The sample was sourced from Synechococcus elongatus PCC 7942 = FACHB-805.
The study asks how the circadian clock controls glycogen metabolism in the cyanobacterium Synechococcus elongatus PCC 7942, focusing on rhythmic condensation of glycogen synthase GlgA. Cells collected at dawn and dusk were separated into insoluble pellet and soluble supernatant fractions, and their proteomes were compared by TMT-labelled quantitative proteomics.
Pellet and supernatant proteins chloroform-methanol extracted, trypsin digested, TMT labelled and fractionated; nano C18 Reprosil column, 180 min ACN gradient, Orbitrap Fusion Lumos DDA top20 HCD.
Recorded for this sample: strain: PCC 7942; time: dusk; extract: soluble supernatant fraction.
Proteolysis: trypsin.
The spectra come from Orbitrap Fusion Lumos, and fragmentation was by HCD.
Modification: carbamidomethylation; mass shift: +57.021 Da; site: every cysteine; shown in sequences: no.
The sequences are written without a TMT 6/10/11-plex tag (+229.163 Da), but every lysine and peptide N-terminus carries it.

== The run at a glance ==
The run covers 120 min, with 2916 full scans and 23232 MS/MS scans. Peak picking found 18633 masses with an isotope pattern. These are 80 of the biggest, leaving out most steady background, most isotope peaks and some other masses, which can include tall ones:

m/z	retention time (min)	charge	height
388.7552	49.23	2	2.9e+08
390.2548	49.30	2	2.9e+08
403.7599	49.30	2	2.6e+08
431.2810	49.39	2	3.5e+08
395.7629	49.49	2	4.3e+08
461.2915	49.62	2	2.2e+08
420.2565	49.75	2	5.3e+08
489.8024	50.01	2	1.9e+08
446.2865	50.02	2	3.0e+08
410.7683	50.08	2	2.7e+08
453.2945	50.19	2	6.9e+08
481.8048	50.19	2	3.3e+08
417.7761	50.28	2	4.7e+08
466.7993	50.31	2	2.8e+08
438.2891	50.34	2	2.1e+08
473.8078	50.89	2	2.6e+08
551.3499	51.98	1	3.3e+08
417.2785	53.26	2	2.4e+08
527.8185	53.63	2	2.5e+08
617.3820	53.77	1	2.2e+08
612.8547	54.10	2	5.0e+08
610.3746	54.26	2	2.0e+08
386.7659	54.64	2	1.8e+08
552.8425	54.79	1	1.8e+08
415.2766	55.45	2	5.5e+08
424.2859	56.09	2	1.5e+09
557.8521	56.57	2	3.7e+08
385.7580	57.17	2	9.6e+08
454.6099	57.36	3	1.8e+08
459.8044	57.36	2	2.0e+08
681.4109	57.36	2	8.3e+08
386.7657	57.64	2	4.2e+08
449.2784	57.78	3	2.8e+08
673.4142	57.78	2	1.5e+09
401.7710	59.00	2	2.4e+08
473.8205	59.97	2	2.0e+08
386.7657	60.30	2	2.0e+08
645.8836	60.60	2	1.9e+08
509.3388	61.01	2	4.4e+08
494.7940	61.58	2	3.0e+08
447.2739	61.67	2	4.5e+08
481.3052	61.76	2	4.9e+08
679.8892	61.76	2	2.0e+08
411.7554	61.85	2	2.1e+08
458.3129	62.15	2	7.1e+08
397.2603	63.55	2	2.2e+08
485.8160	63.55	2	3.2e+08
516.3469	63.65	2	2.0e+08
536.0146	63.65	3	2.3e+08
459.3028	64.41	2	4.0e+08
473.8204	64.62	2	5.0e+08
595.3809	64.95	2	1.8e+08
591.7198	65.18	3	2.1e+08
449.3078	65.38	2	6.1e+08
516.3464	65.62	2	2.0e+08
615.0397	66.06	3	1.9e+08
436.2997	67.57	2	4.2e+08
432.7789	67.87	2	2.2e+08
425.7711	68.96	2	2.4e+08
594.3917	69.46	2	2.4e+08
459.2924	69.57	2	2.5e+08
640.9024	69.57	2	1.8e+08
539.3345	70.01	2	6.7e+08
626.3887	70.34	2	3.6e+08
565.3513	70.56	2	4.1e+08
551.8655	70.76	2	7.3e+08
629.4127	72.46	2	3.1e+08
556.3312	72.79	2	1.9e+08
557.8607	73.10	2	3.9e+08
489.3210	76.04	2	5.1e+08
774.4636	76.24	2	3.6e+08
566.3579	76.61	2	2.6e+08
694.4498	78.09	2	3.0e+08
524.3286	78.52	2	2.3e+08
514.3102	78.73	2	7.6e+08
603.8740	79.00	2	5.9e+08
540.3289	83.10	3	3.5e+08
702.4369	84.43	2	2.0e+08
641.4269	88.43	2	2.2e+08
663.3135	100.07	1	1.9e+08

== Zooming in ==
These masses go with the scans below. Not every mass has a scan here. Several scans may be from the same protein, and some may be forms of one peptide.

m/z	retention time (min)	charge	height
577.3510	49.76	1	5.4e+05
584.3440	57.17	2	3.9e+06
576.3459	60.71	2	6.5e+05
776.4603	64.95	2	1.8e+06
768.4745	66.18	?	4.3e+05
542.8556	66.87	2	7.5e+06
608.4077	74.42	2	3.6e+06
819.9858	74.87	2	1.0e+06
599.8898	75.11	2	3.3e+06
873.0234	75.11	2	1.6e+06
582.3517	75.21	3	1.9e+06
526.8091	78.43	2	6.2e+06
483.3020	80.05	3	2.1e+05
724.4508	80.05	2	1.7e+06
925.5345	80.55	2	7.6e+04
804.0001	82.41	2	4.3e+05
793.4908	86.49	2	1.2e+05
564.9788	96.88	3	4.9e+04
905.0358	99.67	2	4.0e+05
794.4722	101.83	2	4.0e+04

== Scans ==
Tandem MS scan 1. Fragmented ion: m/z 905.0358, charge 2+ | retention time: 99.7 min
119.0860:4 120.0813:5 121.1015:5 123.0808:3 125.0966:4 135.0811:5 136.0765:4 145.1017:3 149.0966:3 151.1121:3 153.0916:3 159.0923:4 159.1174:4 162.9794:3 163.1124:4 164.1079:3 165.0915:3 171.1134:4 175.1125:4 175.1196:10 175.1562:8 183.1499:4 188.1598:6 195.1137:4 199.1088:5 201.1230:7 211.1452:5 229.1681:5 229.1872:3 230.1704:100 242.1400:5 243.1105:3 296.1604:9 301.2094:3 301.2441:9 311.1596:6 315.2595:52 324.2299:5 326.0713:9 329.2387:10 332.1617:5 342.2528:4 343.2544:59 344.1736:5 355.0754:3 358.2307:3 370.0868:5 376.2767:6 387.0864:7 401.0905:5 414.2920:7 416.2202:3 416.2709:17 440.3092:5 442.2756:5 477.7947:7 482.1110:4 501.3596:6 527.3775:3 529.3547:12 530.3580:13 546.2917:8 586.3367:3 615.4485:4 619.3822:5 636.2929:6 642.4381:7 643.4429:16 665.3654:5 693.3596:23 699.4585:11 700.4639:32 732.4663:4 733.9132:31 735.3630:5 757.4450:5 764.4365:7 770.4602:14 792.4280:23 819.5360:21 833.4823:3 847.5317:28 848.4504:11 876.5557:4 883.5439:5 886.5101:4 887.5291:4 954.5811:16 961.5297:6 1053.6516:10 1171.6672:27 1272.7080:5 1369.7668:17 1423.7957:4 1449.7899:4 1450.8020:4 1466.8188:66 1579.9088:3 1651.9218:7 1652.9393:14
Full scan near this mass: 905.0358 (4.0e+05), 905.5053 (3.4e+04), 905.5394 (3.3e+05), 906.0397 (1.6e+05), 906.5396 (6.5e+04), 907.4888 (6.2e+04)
Annotated peaks:
mz,ion
175.1196,y1
636.2929,y5
735.3630,y6
848.4504,y7
961.5297,y8
1171.6672,y10
586.3367,y10++
1272.7080,y11
1369.7668,y12
1466.8188,y13
733.9132,y13++
343.2544,b1
440.3092,b2
344.1736,y2-NH3
1449.7899,y13-NH3
315.2595,a1
296.1604,int(PPT)
324.2299,int(PLI)
619.3822,int(PPTPLI)
159.0923,imm. W
230.1704,tag ion
1450.8020,y13-NH3 isotope
Plausible peptides: {"LPPTPLILVGSMWR": 0.99}

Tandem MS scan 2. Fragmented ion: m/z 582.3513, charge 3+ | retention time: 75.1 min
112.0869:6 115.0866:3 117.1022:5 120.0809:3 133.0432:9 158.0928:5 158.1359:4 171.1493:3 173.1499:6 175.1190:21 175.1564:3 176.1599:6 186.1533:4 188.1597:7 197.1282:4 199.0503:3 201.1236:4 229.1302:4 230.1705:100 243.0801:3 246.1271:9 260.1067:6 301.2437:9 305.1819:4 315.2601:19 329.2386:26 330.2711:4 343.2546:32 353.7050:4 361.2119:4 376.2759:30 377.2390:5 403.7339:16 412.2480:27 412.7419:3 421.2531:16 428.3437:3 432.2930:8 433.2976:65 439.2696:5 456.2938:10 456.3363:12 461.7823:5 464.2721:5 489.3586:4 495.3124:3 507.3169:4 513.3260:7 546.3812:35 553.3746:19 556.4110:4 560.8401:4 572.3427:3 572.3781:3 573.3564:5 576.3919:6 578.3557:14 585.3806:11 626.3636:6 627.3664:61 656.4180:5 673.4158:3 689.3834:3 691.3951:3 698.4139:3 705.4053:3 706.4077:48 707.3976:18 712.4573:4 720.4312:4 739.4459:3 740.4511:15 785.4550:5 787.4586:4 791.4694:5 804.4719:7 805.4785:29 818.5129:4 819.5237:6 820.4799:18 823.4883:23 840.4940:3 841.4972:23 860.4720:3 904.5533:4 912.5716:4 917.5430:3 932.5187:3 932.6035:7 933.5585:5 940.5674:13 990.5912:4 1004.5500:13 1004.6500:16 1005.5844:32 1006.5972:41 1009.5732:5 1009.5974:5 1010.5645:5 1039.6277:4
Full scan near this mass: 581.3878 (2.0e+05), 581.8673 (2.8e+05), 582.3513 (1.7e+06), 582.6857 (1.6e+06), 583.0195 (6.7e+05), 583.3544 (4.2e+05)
Annotated peaks:
mz,ion
376.2759,y1
433.2976,y2
546.3812,y3
706.4077,y4
805.4785,y5
904.5533,y6
329.2386,b1
513.3260,b3
627.3664,b4
740.4511,b5
841.4972,b6
940.5674,b7
1039.6277,b8
689.3834,y4-NH3
495.3124,b3-H2O
823.4883,b6-H2O
301.2437,a1
712.4573,a5
912.5716,a7
133.0432,imm. C(cam)
230.1705,tag ion
Plausible peptides: {"VPSNITVVCLGK": 0.99}
Further peaks fit a co-eluting peptide: MLFVAAAGR/2 at m/z 582.84, with y1 175.1190, y7 691.3951, b4 720.4312, b5 791.4694, y8 804.4719

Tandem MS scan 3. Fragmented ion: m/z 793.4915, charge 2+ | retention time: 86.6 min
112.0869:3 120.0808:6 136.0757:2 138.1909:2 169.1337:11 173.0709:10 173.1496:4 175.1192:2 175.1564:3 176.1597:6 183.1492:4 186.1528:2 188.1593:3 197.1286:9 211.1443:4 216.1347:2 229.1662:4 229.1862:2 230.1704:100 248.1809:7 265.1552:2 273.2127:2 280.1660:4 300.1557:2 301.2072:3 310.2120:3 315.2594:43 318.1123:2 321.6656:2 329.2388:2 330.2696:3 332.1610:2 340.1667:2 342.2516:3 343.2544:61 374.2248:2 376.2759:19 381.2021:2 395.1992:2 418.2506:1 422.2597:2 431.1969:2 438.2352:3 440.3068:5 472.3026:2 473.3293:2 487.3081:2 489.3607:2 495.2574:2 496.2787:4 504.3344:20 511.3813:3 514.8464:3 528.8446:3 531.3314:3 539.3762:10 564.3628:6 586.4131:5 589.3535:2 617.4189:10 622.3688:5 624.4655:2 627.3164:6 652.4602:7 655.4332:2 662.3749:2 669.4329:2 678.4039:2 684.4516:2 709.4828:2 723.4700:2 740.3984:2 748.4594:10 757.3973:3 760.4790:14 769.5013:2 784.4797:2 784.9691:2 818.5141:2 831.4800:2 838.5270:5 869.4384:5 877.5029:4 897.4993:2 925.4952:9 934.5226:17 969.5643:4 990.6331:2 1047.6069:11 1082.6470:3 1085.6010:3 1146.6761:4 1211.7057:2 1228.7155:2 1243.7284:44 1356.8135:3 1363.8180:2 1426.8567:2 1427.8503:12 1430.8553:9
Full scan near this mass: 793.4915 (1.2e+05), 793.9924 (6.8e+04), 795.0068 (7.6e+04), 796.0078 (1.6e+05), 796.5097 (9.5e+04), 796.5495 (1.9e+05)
Annotated peaks:
mz,ion
376.2759,y1
504.3344,y2
617.4189,y3
748.4594,y4
877.5029,y5
934.5226,y6
1047.6069,y7
1146.6761,y8
1243.7284,y9
622.3688,y9++
343.2544,b1
440.3068,b2
539.3762,b3
652.4602,b4
709.4828,b5
838.5270,b6
969.5643,b7
1082.6470,b8
487.3081,y2-NH3
315.2594,a1
511.3813,a3
624.4655,a4
784.4797,prec-H2O++
169.1337,int(PV-CO)
197.1286,int(PV)
300.1557,int(LGE)
310.2120,int(PVL)
318.1123,int(GEM)
431.1969,int(LGEM)
496.2787,int(PVLGE)
627.3164,int(PVLGEM)
230.1704,tag ion
784.9691,prec-H2O++ isotope
Plausible peptides: {"LPVLGEMIQK": 0.99}

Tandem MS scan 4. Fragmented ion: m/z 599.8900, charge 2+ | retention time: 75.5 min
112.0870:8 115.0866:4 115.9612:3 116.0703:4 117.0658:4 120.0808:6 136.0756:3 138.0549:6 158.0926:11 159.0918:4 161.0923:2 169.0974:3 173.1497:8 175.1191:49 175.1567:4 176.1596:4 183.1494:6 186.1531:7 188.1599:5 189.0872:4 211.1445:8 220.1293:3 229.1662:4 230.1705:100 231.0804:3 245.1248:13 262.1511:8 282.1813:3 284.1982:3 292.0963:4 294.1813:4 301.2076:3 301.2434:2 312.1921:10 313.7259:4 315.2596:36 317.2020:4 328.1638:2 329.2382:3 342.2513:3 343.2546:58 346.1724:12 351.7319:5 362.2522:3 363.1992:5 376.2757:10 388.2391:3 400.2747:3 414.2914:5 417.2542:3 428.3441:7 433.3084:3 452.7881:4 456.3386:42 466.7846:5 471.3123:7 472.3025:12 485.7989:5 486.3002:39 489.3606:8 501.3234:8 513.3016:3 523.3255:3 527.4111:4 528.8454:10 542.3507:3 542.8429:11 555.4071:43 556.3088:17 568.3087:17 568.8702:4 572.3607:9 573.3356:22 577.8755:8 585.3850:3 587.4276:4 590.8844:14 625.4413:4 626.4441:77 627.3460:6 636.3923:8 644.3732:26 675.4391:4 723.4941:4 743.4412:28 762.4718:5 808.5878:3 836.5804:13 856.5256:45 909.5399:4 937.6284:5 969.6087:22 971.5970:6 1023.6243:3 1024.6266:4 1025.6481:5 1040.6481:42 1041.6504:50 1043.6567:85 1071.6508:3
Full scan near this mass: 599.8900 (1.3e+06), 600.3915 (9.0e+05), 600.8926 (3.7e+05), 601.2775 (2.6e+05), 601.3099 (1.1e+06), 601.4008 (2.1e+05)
Annotated peaks:
mz,ion
175.1191,y1
262.1511,y2
363.1992,y3
573.3356,y5
644.3732,y6
743.4412,y7
856.5256,y8
343.2546,b1
456.3386,b2
555.4071,b3
626.4441,b4
723.4941,b5
836.5804,b6
937.6284,b7
158.0926,y1-NH3
245.1248,y2-NH3
346.1724,y3-NH3
556.3088,y5-NH3
627.3460,y6-NH3
315.2596,a1
428.3441,a2
527.4111,a3
808.5878,a6
590.8844,prec-H2O++
161.0923,int(TS-CO)
169.0974,int(AP)
183.1494,int(PL-CO)
189.0872,int(TS)
211.1445,int(PL)
282.1813,int(APL)
284.1982,int(LVA)
294.1813,int(PLT-H2O)
312.1921,int(PLT)
112.0870,imm. R-NH3
230.1705,tag ion
Plausible peptides: {"LLVAPLTSR": 0.99}

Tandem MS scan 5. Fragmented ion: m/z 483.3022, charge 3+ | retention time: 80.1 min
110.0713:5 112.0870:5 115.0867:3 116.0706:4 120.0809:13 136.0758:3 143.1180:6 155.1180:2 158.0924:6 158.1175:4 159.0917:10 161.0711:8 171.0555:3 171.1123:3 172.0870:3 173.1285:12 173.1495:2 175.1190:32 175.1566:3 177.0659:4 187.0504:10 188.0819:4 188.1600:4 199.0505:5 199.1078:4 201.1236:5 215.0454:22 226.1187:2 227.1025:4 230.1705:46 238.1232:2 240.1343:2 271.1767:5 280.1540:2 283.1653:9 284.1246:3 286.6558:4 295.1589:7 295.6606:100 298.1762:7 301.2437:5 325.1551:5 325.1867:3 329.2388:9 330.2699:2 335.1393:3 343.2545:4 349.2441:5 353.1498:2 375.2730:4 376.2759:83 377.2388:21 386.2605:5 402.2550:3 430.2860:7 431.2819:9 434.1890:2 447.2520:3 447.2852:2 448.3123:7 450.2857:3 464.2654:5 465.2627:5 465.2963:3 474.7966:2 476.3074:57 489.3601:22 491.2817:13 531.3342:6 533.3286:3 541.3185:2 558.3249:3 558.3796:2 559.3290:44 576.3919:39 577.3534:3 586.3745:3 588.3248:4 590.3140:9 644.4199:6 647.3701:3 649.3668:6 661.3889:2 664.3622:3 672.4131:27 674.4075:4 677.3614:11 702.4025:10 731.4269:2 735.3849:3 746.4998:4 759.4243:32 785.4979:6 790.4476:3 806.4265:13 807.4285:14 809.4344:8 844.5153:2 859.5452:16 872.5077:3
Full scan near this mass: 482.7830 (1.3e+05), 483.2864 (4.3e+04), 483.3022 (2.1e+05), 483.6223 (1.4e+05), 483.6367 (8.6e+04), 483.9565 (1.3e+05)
Annotated peaks:
mz,ion
376.2759,y1
489.3601,y2
576.3919,y3
746.4998,y5
377.2388,b1
476.3074,b2
702.4025,b4
759.4243,b5
872.5077,b6
558.3796,y3-H2O
349.2441,a1
448.3123,a2
674.4075,a4
731.4269,a5
844.5153,a6
284.1246,int(PEG)
120.0809,imm. F
230.1705,tag ion
Plausible peptides: {"FVPEGLSLK": 0.99}

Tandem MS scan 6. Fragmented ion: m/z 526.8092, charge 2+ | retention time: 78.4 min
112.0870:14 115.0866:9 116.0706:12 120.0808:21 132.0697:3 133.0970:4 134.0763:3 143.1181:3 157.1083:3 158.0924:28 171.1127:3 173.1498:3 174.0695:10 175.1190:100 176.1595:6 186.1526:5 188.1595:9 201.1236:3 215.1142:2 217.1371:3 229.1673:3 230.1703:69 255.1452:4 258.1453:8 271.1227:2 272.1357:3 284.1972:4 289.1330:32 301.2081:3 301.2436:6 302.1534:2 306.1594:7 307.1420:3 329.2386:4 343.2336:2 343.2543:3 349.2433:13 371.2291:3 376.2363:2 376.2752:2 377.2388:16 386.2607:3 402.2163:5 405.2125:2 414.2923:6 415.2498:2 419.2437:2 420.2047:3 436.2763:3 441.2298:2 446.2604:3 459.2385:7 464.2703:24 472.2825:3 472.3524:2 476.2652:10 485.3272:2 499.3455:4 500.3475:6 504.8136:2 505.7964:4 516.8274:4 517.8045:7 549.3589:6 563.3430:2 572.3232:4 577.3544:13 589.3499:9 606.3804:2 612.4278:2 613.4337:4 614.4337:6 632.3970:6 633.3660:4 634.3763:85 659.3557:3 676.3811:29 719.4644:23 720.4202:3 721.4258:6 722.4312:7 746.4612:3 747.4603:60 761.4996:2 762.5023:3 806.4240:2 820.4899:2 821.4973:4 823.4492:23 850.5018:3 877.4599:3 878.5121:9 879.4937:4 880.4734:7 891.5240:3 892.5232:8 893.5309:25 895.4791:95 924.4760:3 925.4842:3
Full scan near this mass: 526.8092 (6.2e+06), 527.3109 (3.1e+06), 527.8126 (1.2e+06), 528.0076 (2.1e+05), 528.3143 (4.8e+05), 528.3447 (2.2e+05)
Annotated peaks:
mz,ion
175.1190,y1
306.1594,y2
419.2437,y3
476.2652,y4
589.3499,y5
676.3811,y6
377.2388,b1
464.2703,b2
577.3544,b3
634.3763,b4
747.4603,b5
157.1083,y1-H2O
158.0924,y1-NH3
289.1330,y2-NH3
402.2163,y3-NH3
459.2385,y4-NH3
572.3232,y5-NH3
659.3557,y6-NH3
446.2604,b2-H2O
349.2433,a1
436.2763,a2
549.3589,a3
606.3804,a4
719.4644,a5
517.8045,prec-H2O++
143.1181,int(LG-CO)
171.1127,int(LG)
201.1236,int(SL)
258.1453,int(SLG)
284.1972,int(LGL)
302.1534,int(GLM)
371.2291,int(SLGL)
112.0870,imm. R-NH3
120.0808,imm. F
230.1703,tag ion
Plausible peptides: {"FSLGLMR": 0.99}

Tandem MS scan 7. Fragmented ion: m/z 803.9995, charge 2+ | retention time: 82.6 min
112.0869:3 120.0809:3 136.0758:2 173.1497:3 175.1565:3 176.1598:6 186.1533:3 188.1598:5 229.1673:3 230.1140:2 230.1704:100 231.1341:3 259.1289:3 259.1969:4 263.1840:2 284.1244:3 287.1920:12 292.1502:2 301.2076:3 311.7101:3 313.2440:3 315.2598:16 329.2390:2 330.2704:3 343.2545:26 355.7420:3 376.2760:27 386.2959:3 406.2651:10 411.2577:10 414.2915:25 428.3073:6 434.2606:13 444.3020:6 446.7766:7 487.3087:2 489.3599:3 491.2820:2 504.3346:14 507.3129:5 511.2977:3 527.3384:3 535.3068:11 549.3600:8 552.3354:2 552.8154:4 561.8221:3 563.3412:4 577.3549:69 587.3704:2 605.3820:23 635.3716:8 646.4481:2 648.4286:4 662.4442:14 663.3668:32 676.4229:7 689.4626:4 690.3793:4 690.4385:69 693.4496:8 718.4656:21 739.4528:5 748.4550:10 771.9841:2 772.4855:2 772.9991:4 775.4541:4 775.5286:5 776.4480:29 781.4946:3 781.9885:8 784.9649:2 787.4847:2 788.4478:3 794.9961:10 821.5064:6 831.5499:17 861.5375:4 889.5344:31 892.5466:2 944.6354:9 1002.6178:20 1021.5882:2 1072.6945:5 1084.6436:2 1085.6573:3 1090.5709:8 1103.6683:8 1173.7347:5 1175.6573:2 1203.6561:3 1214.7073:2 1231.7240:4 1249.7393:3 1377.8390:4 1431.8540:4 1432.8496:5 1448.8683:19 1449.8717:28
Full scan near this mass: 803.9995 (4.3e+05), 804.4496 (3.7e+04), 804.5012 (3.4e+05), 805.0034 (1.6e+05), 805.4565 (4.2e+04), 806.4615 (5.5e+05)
Annotated peaks:
mz,ion
376.2760,y1
504.3346,y2
605.3820,y3
718.4656,y4
831.5499,y5
944.6354,y6
1072.6945,y7
1173.7347,y8
587.3704,y8++
287.1920,b1
434.2606,b2
535.3068,b3
663.3668,b4
776.4480,b5
889.5344,b6
1002.6178,b7
1103.6683,b8
1231.7240,b9
487.3087,y2-NH3
1085.6573,b8-H2O
1214.7073,b9-NH3
259.1969,a1
406.2651,a2
507.3129,a3
635.3716,a4
748.4550,a5
861.5375,a6
794.9961,prec-H2O++
120.0809,imm. F
230.1704,tag ion
Plausible peptides: {"GFTQLLLTQK": 0.99}

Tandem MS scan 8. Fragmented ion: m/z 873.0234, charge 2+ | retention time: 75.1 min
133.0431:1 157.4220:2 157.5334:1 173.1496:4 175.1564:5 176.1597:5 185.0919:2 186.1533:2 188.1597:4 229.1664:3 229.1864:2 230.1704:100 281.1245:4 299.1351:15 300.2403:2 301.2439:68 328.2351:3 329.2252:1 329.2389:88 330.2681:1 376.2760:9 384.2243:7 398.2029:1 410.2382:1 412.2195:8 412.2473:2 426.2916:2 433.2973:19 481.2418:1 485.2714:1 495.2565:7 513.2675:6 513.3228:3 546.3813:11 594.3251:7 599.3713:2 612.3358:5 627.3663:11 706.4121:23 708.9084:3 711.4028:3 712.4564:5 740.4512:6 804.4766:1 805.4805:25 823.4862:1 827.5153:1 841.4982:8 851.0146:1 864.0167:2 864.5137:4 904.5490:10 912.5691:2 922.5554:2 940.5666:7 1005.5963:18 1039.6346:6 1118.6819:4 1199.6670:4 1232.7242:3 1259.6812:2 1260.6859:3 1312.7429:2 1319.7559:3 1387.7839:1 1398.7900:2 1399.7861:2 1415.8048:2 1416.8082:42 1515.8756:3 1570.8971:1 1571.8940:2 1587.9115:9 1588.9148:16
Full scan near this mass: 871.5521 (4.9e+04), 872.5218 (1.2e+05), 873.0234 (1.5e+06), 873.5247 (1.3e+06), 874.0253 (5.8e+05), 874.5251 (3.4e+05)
The same neutral mass as scan 2, in a different charge state and at about the same time. Recurring here: scan 2's b7, b8, y1, y2, y3, y4, y5 and y6.
Annotated peaks:
mz,ion
376.2760,y1
433.2973,y2
546.3813,y3
706.4121,y4
805.4805,y5
904.5490,y6
1005.5963,y7
1118.6819,y8
1232.7242,y9
1319.7559,y10
1416.8082,y11
708.9084,y11++
329.2389,b1
426.2916,b2
513.3228,b3
627.3663,b4
740.4512,b5
841.4982,b6
940.5666,b7
1039.6346,b8
1199.6670,b9
1312.7429,b10
1398.7900,y11-H2O
1399.7861,y11-NH3
823.4862,b6-H2O
922.5554,b7-H2O
301.2439,a1
599.3713,a4
712.4564,a5
912.5691,a7
864.0167,prec-H2O++
864.5137,prec-NH3++
185.0919,int(PS)
281.1245,int(PSN-H2O)
299.1351,int(PSN)
412.2195,int(PSNI)
513.2675,int(PSNIT)
612.3358,int(PSNITV)
133.0431,imm. C(cam)
230.1704,tag ion
Plausible peptides: {"VPSNITVVCLGK": 0.99}

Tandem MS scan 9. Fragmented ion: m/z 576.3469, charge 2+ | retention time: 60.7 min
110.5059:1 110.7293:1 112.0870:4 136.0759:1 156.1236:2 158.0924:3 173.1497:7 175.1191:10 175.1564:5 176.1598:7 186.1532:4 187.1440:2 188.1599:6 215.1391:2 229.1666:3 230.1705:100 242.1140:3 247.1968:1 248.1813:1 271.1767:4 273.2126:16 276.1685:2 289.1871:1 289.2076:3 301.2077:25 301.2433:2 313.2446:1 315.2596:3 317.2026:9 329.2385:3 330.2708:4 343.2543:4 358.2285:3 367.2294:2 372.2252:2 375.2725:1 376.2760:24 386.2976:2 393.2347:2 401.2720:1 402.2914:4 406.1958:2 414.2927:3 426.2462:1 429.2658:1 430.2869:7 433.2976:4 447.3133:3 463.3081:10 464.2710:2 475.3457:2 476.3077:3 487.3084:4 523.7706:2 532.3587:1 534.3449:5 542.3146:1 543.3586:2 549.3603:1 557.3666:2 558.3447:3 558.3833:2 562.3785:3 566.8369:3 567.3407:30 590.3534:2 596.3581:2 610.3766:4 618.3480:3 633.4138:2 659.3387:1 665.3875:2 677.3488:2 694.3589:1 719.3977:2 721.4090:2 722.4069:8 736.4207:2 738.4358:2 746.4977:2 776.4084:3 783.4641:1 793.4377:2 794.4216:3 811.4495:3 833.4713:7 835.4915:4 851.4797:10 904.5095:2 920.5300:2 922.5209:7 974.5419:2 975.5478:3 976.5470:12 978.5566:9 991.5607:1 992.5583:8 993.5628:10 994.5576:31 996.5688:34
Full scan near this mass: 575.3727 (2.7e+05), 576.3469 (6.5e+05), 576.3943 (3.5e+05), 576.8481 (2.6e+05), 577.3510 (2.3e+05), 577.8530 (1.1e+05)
Annotated peaks:
mz,ion
376.2760,y1
433.2976,y2
534.3449,y3
665.3875,y4
722.4069,y5
835.4915,y6
317.2026,b1
430.2869,b2
487.3084,b3
618.3480,b4
719.3977,b5
289.2076,a1
402.2914,a2
590.3534,a4
567.3407,prec-H2O++
230.1705,tag ion
Plausible peptides: {"SIGMTGK": 0.99}

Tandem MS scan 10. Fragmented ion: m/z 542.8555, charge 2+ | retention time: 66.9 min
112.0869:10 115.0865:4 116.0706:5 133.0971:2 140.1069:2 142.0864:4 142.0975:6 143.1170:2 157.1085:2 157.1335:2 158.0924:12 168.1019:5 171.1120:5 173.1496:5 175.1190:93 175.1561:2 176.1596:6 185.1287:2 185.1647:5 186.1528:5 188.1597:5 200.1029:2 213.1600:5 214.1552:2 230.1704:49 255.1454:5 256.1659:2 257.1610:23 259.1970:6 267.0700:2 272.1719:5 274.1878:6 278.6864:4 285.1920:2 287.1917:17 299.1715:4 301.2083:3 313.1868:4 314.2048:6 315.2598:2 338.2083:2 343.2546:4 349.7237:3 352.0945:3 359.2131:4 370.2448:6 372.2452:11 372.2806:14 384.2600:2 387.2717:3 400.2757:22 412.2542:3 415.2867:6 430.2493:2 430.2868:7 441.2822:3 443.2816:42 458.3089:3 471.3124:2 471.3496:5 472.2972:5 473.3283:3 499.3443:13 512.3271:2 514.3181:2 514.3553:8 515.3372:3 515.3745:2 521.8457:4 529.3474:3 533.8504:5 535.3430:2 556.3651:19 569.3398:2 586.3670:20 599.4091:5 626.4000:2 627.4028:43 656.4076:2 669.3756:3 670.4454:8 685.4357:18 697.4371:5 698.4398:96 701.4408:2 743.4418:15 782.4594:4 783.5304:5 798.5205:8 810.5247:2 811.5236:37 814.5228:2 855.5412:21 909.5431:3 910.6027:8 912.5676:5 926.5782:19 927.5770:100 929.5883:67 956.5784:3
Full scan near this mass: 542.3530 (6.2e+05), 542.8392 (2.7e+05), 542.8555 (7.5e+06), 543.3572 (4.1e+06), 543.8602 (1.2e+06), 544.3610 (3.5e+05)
Annotated peaks:
mz,ion
175.1190,y1
274.1878,y2
387.2717,y3
458.3089,y4
529.3474,y5
586.3670,y6
685.4357,y7
798.5205,y8
287.1917,b1
400.2757,b2
499.3443,b3
556.3651,b4
627.4028,b5
698.4398,b6
811.5236,b7
157.1085,y1-H2O
158.0924,y1-NH3
257.1610,y2-NH3
370.2448,y3-NH3
441.2822,y4-NH3
569.3398,y6-NH3
259.1970,a1
372.2806,a2
471.3496,a3
599.4091,a5
670.4454,a6
783.5304,a7
533.8504,prec-H2O++
157.1335,int(AI-CO)
185.1287,int(AI)
185.1647,int(LV-CO)
200.1029,int(GAA)
213.1600,int(LV)
256.1659,int(AAI)
299.1715,int(VGAA)
313.1868,int(GAAI)
112.0869,imm. R-NH3
230.1704,tag ion
Plausible peptides: {"GLVGAAIVR": 0.99}

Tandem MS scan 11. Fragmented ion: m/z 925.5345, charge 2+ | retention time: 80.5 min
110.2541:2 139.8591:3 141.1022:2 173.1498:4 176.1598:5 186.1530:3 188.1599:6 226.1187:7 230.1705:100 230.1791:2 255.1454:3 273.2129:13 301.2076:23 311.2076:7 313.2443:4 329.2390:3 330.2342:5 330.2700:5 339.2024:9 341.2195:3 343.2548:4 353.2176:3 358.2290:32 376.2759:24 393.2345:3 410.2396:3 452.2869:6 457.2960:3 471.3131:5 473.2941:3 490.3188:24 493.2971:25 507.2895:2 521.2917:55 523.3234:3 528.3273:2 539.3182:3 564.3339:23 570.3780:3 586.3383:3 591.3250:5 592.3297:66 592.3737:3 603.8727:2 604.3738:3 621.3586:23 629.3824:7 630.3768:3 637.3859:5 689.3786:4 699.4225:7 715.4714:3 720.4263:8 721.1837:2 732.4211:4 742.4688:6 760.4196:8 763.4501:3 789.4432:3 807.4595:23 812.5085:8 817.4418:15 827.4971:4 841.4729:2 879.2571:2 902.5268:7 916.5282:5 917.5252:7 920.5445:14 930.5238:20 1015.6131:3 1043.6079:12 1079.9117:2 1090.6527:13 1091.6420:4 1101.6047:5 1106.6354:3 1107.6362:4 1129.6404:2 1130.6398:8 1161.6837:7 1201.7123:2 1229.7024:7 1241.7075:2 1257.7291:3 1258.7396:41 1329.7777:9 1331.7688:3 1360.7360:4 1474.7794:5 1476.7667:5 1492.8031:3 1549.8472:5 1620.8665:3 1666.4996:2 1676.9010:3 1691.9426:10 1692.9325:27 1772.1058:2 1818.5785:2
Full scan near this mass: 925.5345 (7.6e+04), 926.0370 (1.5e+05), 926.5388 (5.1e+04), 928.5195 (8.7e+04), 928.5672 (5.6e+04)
Annotated peaks:
mz,ion
376.2759,y1
490.3188,y2
621.3586,y3
720.4263,y4
807.4595,y5
920.5445,y6
1090.6527,y8
1161.6837,y9
1258.7396,y10
1329.7777,y11
1549.8472,y13
301.2076,b1
358.2290,b2
521.2917,b3
592.3297,b4
689.3786,b5
760.4196,b6
817.4418,b7
930.5238,b8
1043.6079,b9
1130.6398,b10
1229.7024,b11
1360.7360,b12
1474.7794,b13
473.2941,y2-NH3
789.4432,y5-H2O
902.5268,y6-H2O
1015.6131,y7-H2O
1241.7075,y10-NH3
273.2129,a1
330.2342,a2
493.2971,a3
564.3339,a4
732.4211,a6
1201.7123,a11
916.5282,prec-H2O++
226.1187,int(PAG)
339.2024,int(PAGL)
452.2869,int(PAGLI)
539.3182,int(PAGLIS)
230.1705,tag ion
1091.6420,y8 isotope
Plausible peptides: {"AGYAPAGLISVMNK": 0.99}

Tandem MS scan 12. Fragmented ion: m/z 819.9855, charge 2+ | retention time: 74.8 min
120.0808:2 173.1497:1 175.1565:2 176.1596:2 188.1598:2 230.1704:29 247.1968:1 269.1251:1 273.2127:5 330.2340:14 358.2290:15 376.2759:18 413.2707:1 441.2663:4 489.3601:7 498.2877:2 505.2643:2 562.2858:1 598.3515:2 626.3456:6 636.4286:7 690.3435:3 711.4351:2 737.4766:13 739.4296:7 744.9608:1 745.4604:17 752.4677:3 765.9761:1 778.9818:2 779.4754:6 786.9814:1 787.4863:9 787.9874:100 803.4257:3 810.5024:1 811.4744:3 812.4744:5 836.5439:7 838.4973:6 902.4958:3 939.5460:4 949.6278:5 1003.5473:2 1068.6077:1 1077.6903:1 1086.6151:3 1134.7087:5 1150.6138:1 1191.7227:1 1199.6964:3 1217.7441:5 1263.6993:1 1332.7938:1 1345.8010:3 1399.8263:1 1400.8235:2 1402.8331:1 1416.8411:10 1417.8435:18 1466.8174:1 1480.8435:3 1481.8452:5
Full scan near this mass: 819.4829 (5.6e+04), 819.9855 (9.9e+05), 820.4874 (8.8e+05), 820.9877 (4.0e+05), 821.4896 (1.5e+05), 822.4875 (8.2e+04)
Annotated peaks:
mz,ion
376.2759,y1
489.3601,y2
636.4286,y3
737.4766,y4
836.5439,y5
949.6278,y6
1077.6903,y7
1134.7087,y8
358.2290,b1
505.2643,b2
562.2858,b3
690.3435,b4
803.4257,b5
902.4958,b6
1003.5473,b7
1150.6138,b8
1263.6993,b9
1217.7441,y9-CH4SO
441.2663,b2-CH4SO
498.2877,b3-CH4SO
626.3456,b4-CH4SO
739.4296,b5-CH4SO
838.4973,b6-CH4SO
939.5460,b7-CH4SO
1086.6151,b8-CH4SO
1199.6964,b9-CH4SO
330.2340,a1
787.9874,prec-CH4SO++
811.4744,prec-NH3++
120.0808,imm. F
230.1704,tag ion
Plausible peptides: {"QM[Oxidation]GQLVTFIK": 0.99}

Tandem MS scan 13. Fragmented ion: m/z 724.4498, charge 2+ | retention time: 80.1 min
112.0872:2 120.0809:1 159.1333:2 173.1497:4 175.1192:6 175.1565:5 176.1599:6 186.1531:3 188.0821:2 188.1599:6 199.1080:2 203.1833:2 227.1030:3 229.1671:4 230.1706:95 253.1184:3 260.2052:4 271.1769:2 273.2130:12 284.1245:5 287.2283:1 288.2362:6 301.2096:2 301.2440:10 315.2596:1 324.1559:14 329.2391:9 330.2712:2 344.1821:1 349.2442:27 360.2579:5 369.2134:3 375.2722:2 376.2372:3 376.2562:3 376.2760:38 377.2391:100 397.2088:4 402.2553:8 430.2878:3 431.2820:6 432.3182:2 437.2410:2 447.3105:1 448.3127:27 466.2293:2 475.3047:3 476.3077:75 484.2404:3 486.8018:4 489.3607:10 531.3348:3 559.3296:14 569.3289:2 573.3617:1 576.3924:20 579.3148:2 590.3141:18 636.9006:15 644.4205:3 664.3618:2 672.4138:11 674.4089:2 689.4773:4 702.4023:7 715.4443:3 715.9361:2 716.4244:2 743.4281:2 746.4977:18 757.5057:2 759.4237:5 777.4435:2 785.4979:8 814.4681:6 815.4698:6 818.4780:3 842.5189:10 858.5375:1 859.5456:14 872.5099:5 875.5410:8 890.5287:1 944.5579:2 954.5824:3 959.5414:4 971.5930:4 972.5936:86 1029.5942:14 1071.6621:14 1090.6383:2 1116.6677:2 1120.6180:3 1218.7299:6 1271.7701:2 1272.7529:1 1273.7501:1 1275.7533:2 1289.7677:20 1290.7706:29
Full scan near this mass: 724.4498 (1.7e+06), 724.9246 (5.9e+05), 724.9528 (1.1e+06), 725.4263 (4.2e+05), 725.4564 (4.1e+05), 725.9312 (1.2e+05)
The same neutral mass as scan 5, in a different charge state and at about the same time. Shared peaks include that scan's b2, b4, b5, b6, y1, y2, y3 and y5.
Annotated peaks:
mz,ion
376.2760,y1
489.3607,y2
576.3924,y3
689.4773,y4
746.4977,y5
875.5410,y6
972.5936,y7
486.8018,y7++
1071.6621,y8
377.2391,b1
476.3077,b2
573.3617,b3
702.4023,b4
759.4237,b5
872.5099,b6
959.5414,b7
954.5824,y7-H2O
349.2442,a1
448.3127,a2
674.4089,a4
715.4443,prec-H2O++
715.9361,prec-NH3++
199.1080,int(PE-CO)
227.1030,int(PE)
284.1245,int(PEG)
397.2088,int(PEGL)
484.2404,int(PEGLS)
120.0809,imm. F
230.1706,tag ion
Plausible peptides: {"FVPEGLSLK": 0.99}

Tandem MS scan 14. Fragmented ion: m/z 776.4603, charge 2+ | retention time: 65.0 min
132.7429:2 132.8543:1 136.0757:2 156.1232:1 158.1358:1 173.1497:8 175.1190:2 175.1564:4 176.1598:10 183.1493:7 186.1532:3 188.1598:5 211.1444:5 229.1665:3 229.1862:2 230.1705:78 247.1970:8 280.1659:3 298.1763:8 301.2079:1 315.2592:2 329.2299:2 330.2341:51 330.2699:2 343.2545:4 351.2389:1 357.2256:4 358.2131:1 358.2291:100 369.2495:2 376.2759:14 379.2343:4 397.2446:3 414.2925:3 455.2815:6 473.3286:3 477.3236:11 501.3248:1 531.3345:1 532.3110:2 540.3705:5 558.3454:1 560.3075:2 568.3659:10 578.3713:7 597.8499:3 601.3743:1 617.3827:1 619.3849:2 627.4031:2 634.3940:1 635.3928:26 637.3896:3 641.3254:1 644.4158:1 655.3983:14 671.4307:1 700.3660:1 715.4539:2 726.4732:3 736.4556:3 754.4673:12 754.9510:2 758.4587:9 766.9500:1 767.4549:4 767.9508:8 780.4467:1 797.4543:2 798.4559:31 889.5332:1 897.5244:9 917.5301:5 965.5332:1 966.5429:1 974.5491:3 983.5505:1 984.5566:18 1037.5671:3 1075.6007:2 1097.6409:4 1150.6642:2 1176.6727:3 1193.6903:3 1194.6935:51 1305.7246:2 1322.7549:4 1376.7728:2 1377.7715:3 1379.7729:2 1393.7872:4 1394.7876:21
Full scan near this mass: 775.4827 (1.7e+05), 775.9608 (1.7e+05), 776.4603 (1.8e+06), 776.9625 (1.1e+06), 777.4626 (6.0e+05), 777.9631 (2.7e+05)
Annotated peaks:
mz,ion
376.2759,y1
477.3236,y2
578.3713,y3
635.3928,y4
798.4559,y5
897.5244,y6
984.5566,y7
1097.6409,y8
1194.6935,y9
597.8499,y9++
358.2291,b1
455.2815,b2
568.3659,b3
655.3983,b4
754.4673,b5
917.5301,b6
974.5491,b7
1075.6007,b8
617.3827,y4-H2O
780.4467,y5-H2O
966.5429,y7-H2O
637.3896,b4-H2O
736.4556,b5-H2O
330.2341,a1
540.3705,a3
627.4031,a4
726.4732,a5
889.5332,a6
767.4549,prec-H2O++
767.9508,prec-NH3++
183.1493,int(PL-CO)
211.1444,int(PL)
280.1659,int(PLS-H2O)
298.1763,int(PLS)
397.2446,int(PLSV)
560.3075,int(PLSVY)
136.0757,imm. Y
230.1705,tag ion
Plausible peptides: {"QPLSVYGTTK": 0.99}

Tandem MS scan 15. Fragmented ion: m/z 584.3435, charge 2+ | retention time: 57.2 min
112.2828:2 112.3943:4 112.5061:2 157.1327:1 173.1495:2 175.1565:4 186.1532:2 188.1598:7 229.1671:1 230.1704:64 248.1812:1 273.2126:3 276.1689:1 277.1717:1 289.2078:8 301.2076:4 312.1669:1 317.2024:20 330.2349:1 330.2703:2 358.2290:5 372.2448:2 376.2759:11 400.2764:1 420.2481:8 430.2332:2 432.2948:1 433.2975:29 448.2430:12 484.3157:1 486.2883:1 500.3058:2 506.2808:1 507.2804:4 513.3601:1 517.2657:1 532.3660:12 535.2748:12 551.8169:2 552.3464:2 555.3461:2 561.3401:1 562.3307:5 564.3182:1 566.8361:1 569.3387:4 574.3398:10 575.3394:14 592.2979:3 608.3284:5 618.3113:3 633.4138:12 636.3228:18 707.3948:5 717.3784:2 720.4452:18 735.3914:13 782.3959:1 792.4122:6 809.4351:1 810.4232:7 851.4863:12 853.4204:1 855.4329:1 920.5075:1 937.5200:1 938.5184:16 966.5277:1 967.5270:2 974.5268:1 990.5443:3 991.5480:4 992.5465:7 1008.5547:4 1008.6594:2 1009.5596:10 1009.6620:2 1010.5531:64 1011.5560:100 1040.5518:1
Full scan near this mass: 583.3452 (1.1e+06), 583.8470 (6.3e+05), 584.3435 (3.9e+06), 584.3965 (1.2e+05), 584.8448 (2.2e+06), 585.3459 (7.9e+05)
Against scan 9, this peptide measures about 15.99 Da heavier. The peaks in common include scan 9's b1, y1 and y2. Shifted by that mass: that scan's b5 to 735.3914, y6 to 851.4863.
Annotated peaks:
mz,ion
376.2759,y1
433.2975,y2
851.4863,y6
317.2024,b1
735.3914,b5
792.4122,b6
717.3784,b5-H2O
289.2078,a1
707.3948,a5
552.3464,prec-CH4SO++
575.3394,prec-H2O++
230.1704,tag ion
Plausible peptides: {"SIGM[Oxidation]TGK": 0.98}

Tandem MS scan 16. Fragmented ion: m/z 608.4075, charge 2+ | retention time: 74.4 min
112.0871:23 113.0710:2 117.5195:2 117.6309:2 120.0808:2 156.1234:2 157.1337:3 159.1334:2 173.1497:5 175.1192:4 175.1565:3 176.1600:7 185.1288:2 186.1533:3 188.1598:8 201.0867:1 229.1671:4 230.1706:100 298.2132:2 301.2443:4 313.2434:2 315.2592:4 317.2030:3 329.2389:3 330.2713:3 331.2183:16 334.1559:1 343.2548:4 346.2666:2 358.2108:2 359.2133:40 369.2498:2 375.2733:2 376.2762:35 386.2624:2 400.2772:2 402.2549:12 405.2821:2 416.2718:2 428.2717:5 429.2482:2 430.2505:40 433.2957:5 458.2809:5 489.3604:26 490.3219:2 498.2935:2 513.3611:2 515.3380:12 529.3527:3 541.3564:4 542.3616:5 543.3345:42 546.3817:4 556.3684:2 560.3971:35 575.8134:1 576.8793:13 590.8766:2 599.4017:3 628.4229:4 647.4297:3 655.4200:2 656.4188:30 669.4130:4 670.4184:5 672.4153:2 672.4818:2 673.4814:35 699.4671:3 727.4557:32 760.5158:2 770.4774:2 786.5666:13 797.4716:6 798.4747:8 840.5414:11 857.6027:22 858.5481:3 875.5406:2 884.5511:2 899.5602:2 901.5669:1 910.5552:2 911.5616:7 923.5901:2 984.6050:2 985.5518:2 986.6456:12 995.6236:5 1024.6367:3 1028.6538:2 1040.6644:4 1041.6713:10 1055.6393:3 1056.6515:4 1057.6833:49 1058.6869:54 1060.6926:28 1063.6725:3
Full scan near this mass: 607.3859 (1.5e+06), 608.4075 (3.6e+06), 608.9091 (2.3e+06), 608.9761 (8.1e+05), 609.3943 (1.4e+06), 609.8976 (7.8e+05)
Annotated peaks:
mz,ion
376.2762,y1
489.3604,y2
560.3971,y3
673.4814,y4
786.5666,y5
857.6027,y6
359.2133,b1
430.2505,b2
543.3345,b3
656.4188,b4
727.4557,b5
840.5414,b6
331.2183,a1
402.2549,a2
515.3380,a3
628.4229,a4
699.4671,a5
599.4017,prec-H2O++
157.1337,int(AI-CO)
185.1288,int(AI)
298.2132,int(AIL)
369.2498,int(AILA)
230.1706,tag ion
Plausible peptides: {"EAILALK": 0.99}
Further peaks fit a co-eluting peptide: LDITIGK/2 at m/z 609.40, with y2 433.2957, b2 458.2809, y3 546.3817, y4 647.4297, b4 672.4153, y5 760.5158, y6 875.5406

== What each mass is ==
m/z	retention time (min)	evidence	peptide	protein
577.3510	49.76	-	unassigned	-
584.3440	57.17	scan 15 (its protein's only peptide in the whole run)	SIGM[Oxidation]TGK	glyA (rests on one peptide)
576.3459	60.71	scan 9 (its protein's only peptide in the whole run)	SIGMTGK	glyA (rests on one peptide)
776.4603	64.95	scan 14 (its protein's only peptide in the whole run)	QPLSVYGTTK	dTDP-4-dehydrorhamnose reductase (Q31LE0) (rests on one peptide)
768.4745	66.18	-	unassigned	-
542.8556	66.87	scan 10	GLVGAAIVR	fcl
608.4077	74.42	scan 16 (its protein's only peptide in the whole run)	EAILALK	Penicillin-binding protein 1A (Q31LN9) (rests on one peptide)
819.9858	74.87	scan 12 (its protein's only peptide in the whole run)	QM[Oxidation]GQLVTFIK	Response regulator receiver domain protein (CheY-like) (Q31P79) (rests on one peptide)
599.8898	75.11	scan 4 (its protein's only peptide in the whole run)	LLVAPLTSR	Transport permease protein (Q31L90) (rests on one peptide)
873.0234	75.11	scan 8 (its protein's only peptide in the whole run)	VPSNITVVCLGK	Deoxycytidine triphosphate deaminase (Q31LY9) (rests on one peptide)
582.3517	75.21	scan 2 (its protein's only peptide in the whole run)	VPSNITVVCLGK	Deoxycytidine triphosphate deaminase (Q31LY9) (rests on one peptide)
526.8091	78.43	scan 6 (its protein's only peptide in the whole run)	FSLGLMR	Oxidoreductase aldo/keto reductase (Q31PB9) (rests on one peptide)
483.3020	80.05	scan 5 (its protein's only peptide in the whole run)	FVPEGLSLK	HlyC/CorC family transporter (Q31JZ4) (rests on one peptide)
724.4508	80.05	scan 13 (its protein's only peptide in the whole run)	FVPEGLSLK	HlyC/CorC family transporter (Q31JZ4) (rests on one peptide)
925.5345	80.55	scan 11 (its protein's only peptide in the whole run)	AGYAPAGLISVMNK	Peptidase M48 domain-containing protein (Q31NS9) (rests on one peptide)
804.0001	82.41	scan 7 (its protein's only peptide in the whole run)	GFTQLLLTQK	TPR repeat (Q31KV9) (rests on one peptide)
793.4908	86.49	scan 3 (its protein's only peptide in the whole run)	LPVLGEMIQK	Fimbrial assembly protein PilC-like (Q31LH0) (rests on one peptide)
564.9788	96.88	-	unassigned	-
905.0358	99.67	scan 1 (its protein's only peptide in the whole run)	LPPTPLILVGSMWR	Lysine decarboxylase (Q31K69) (rests on one peptide)
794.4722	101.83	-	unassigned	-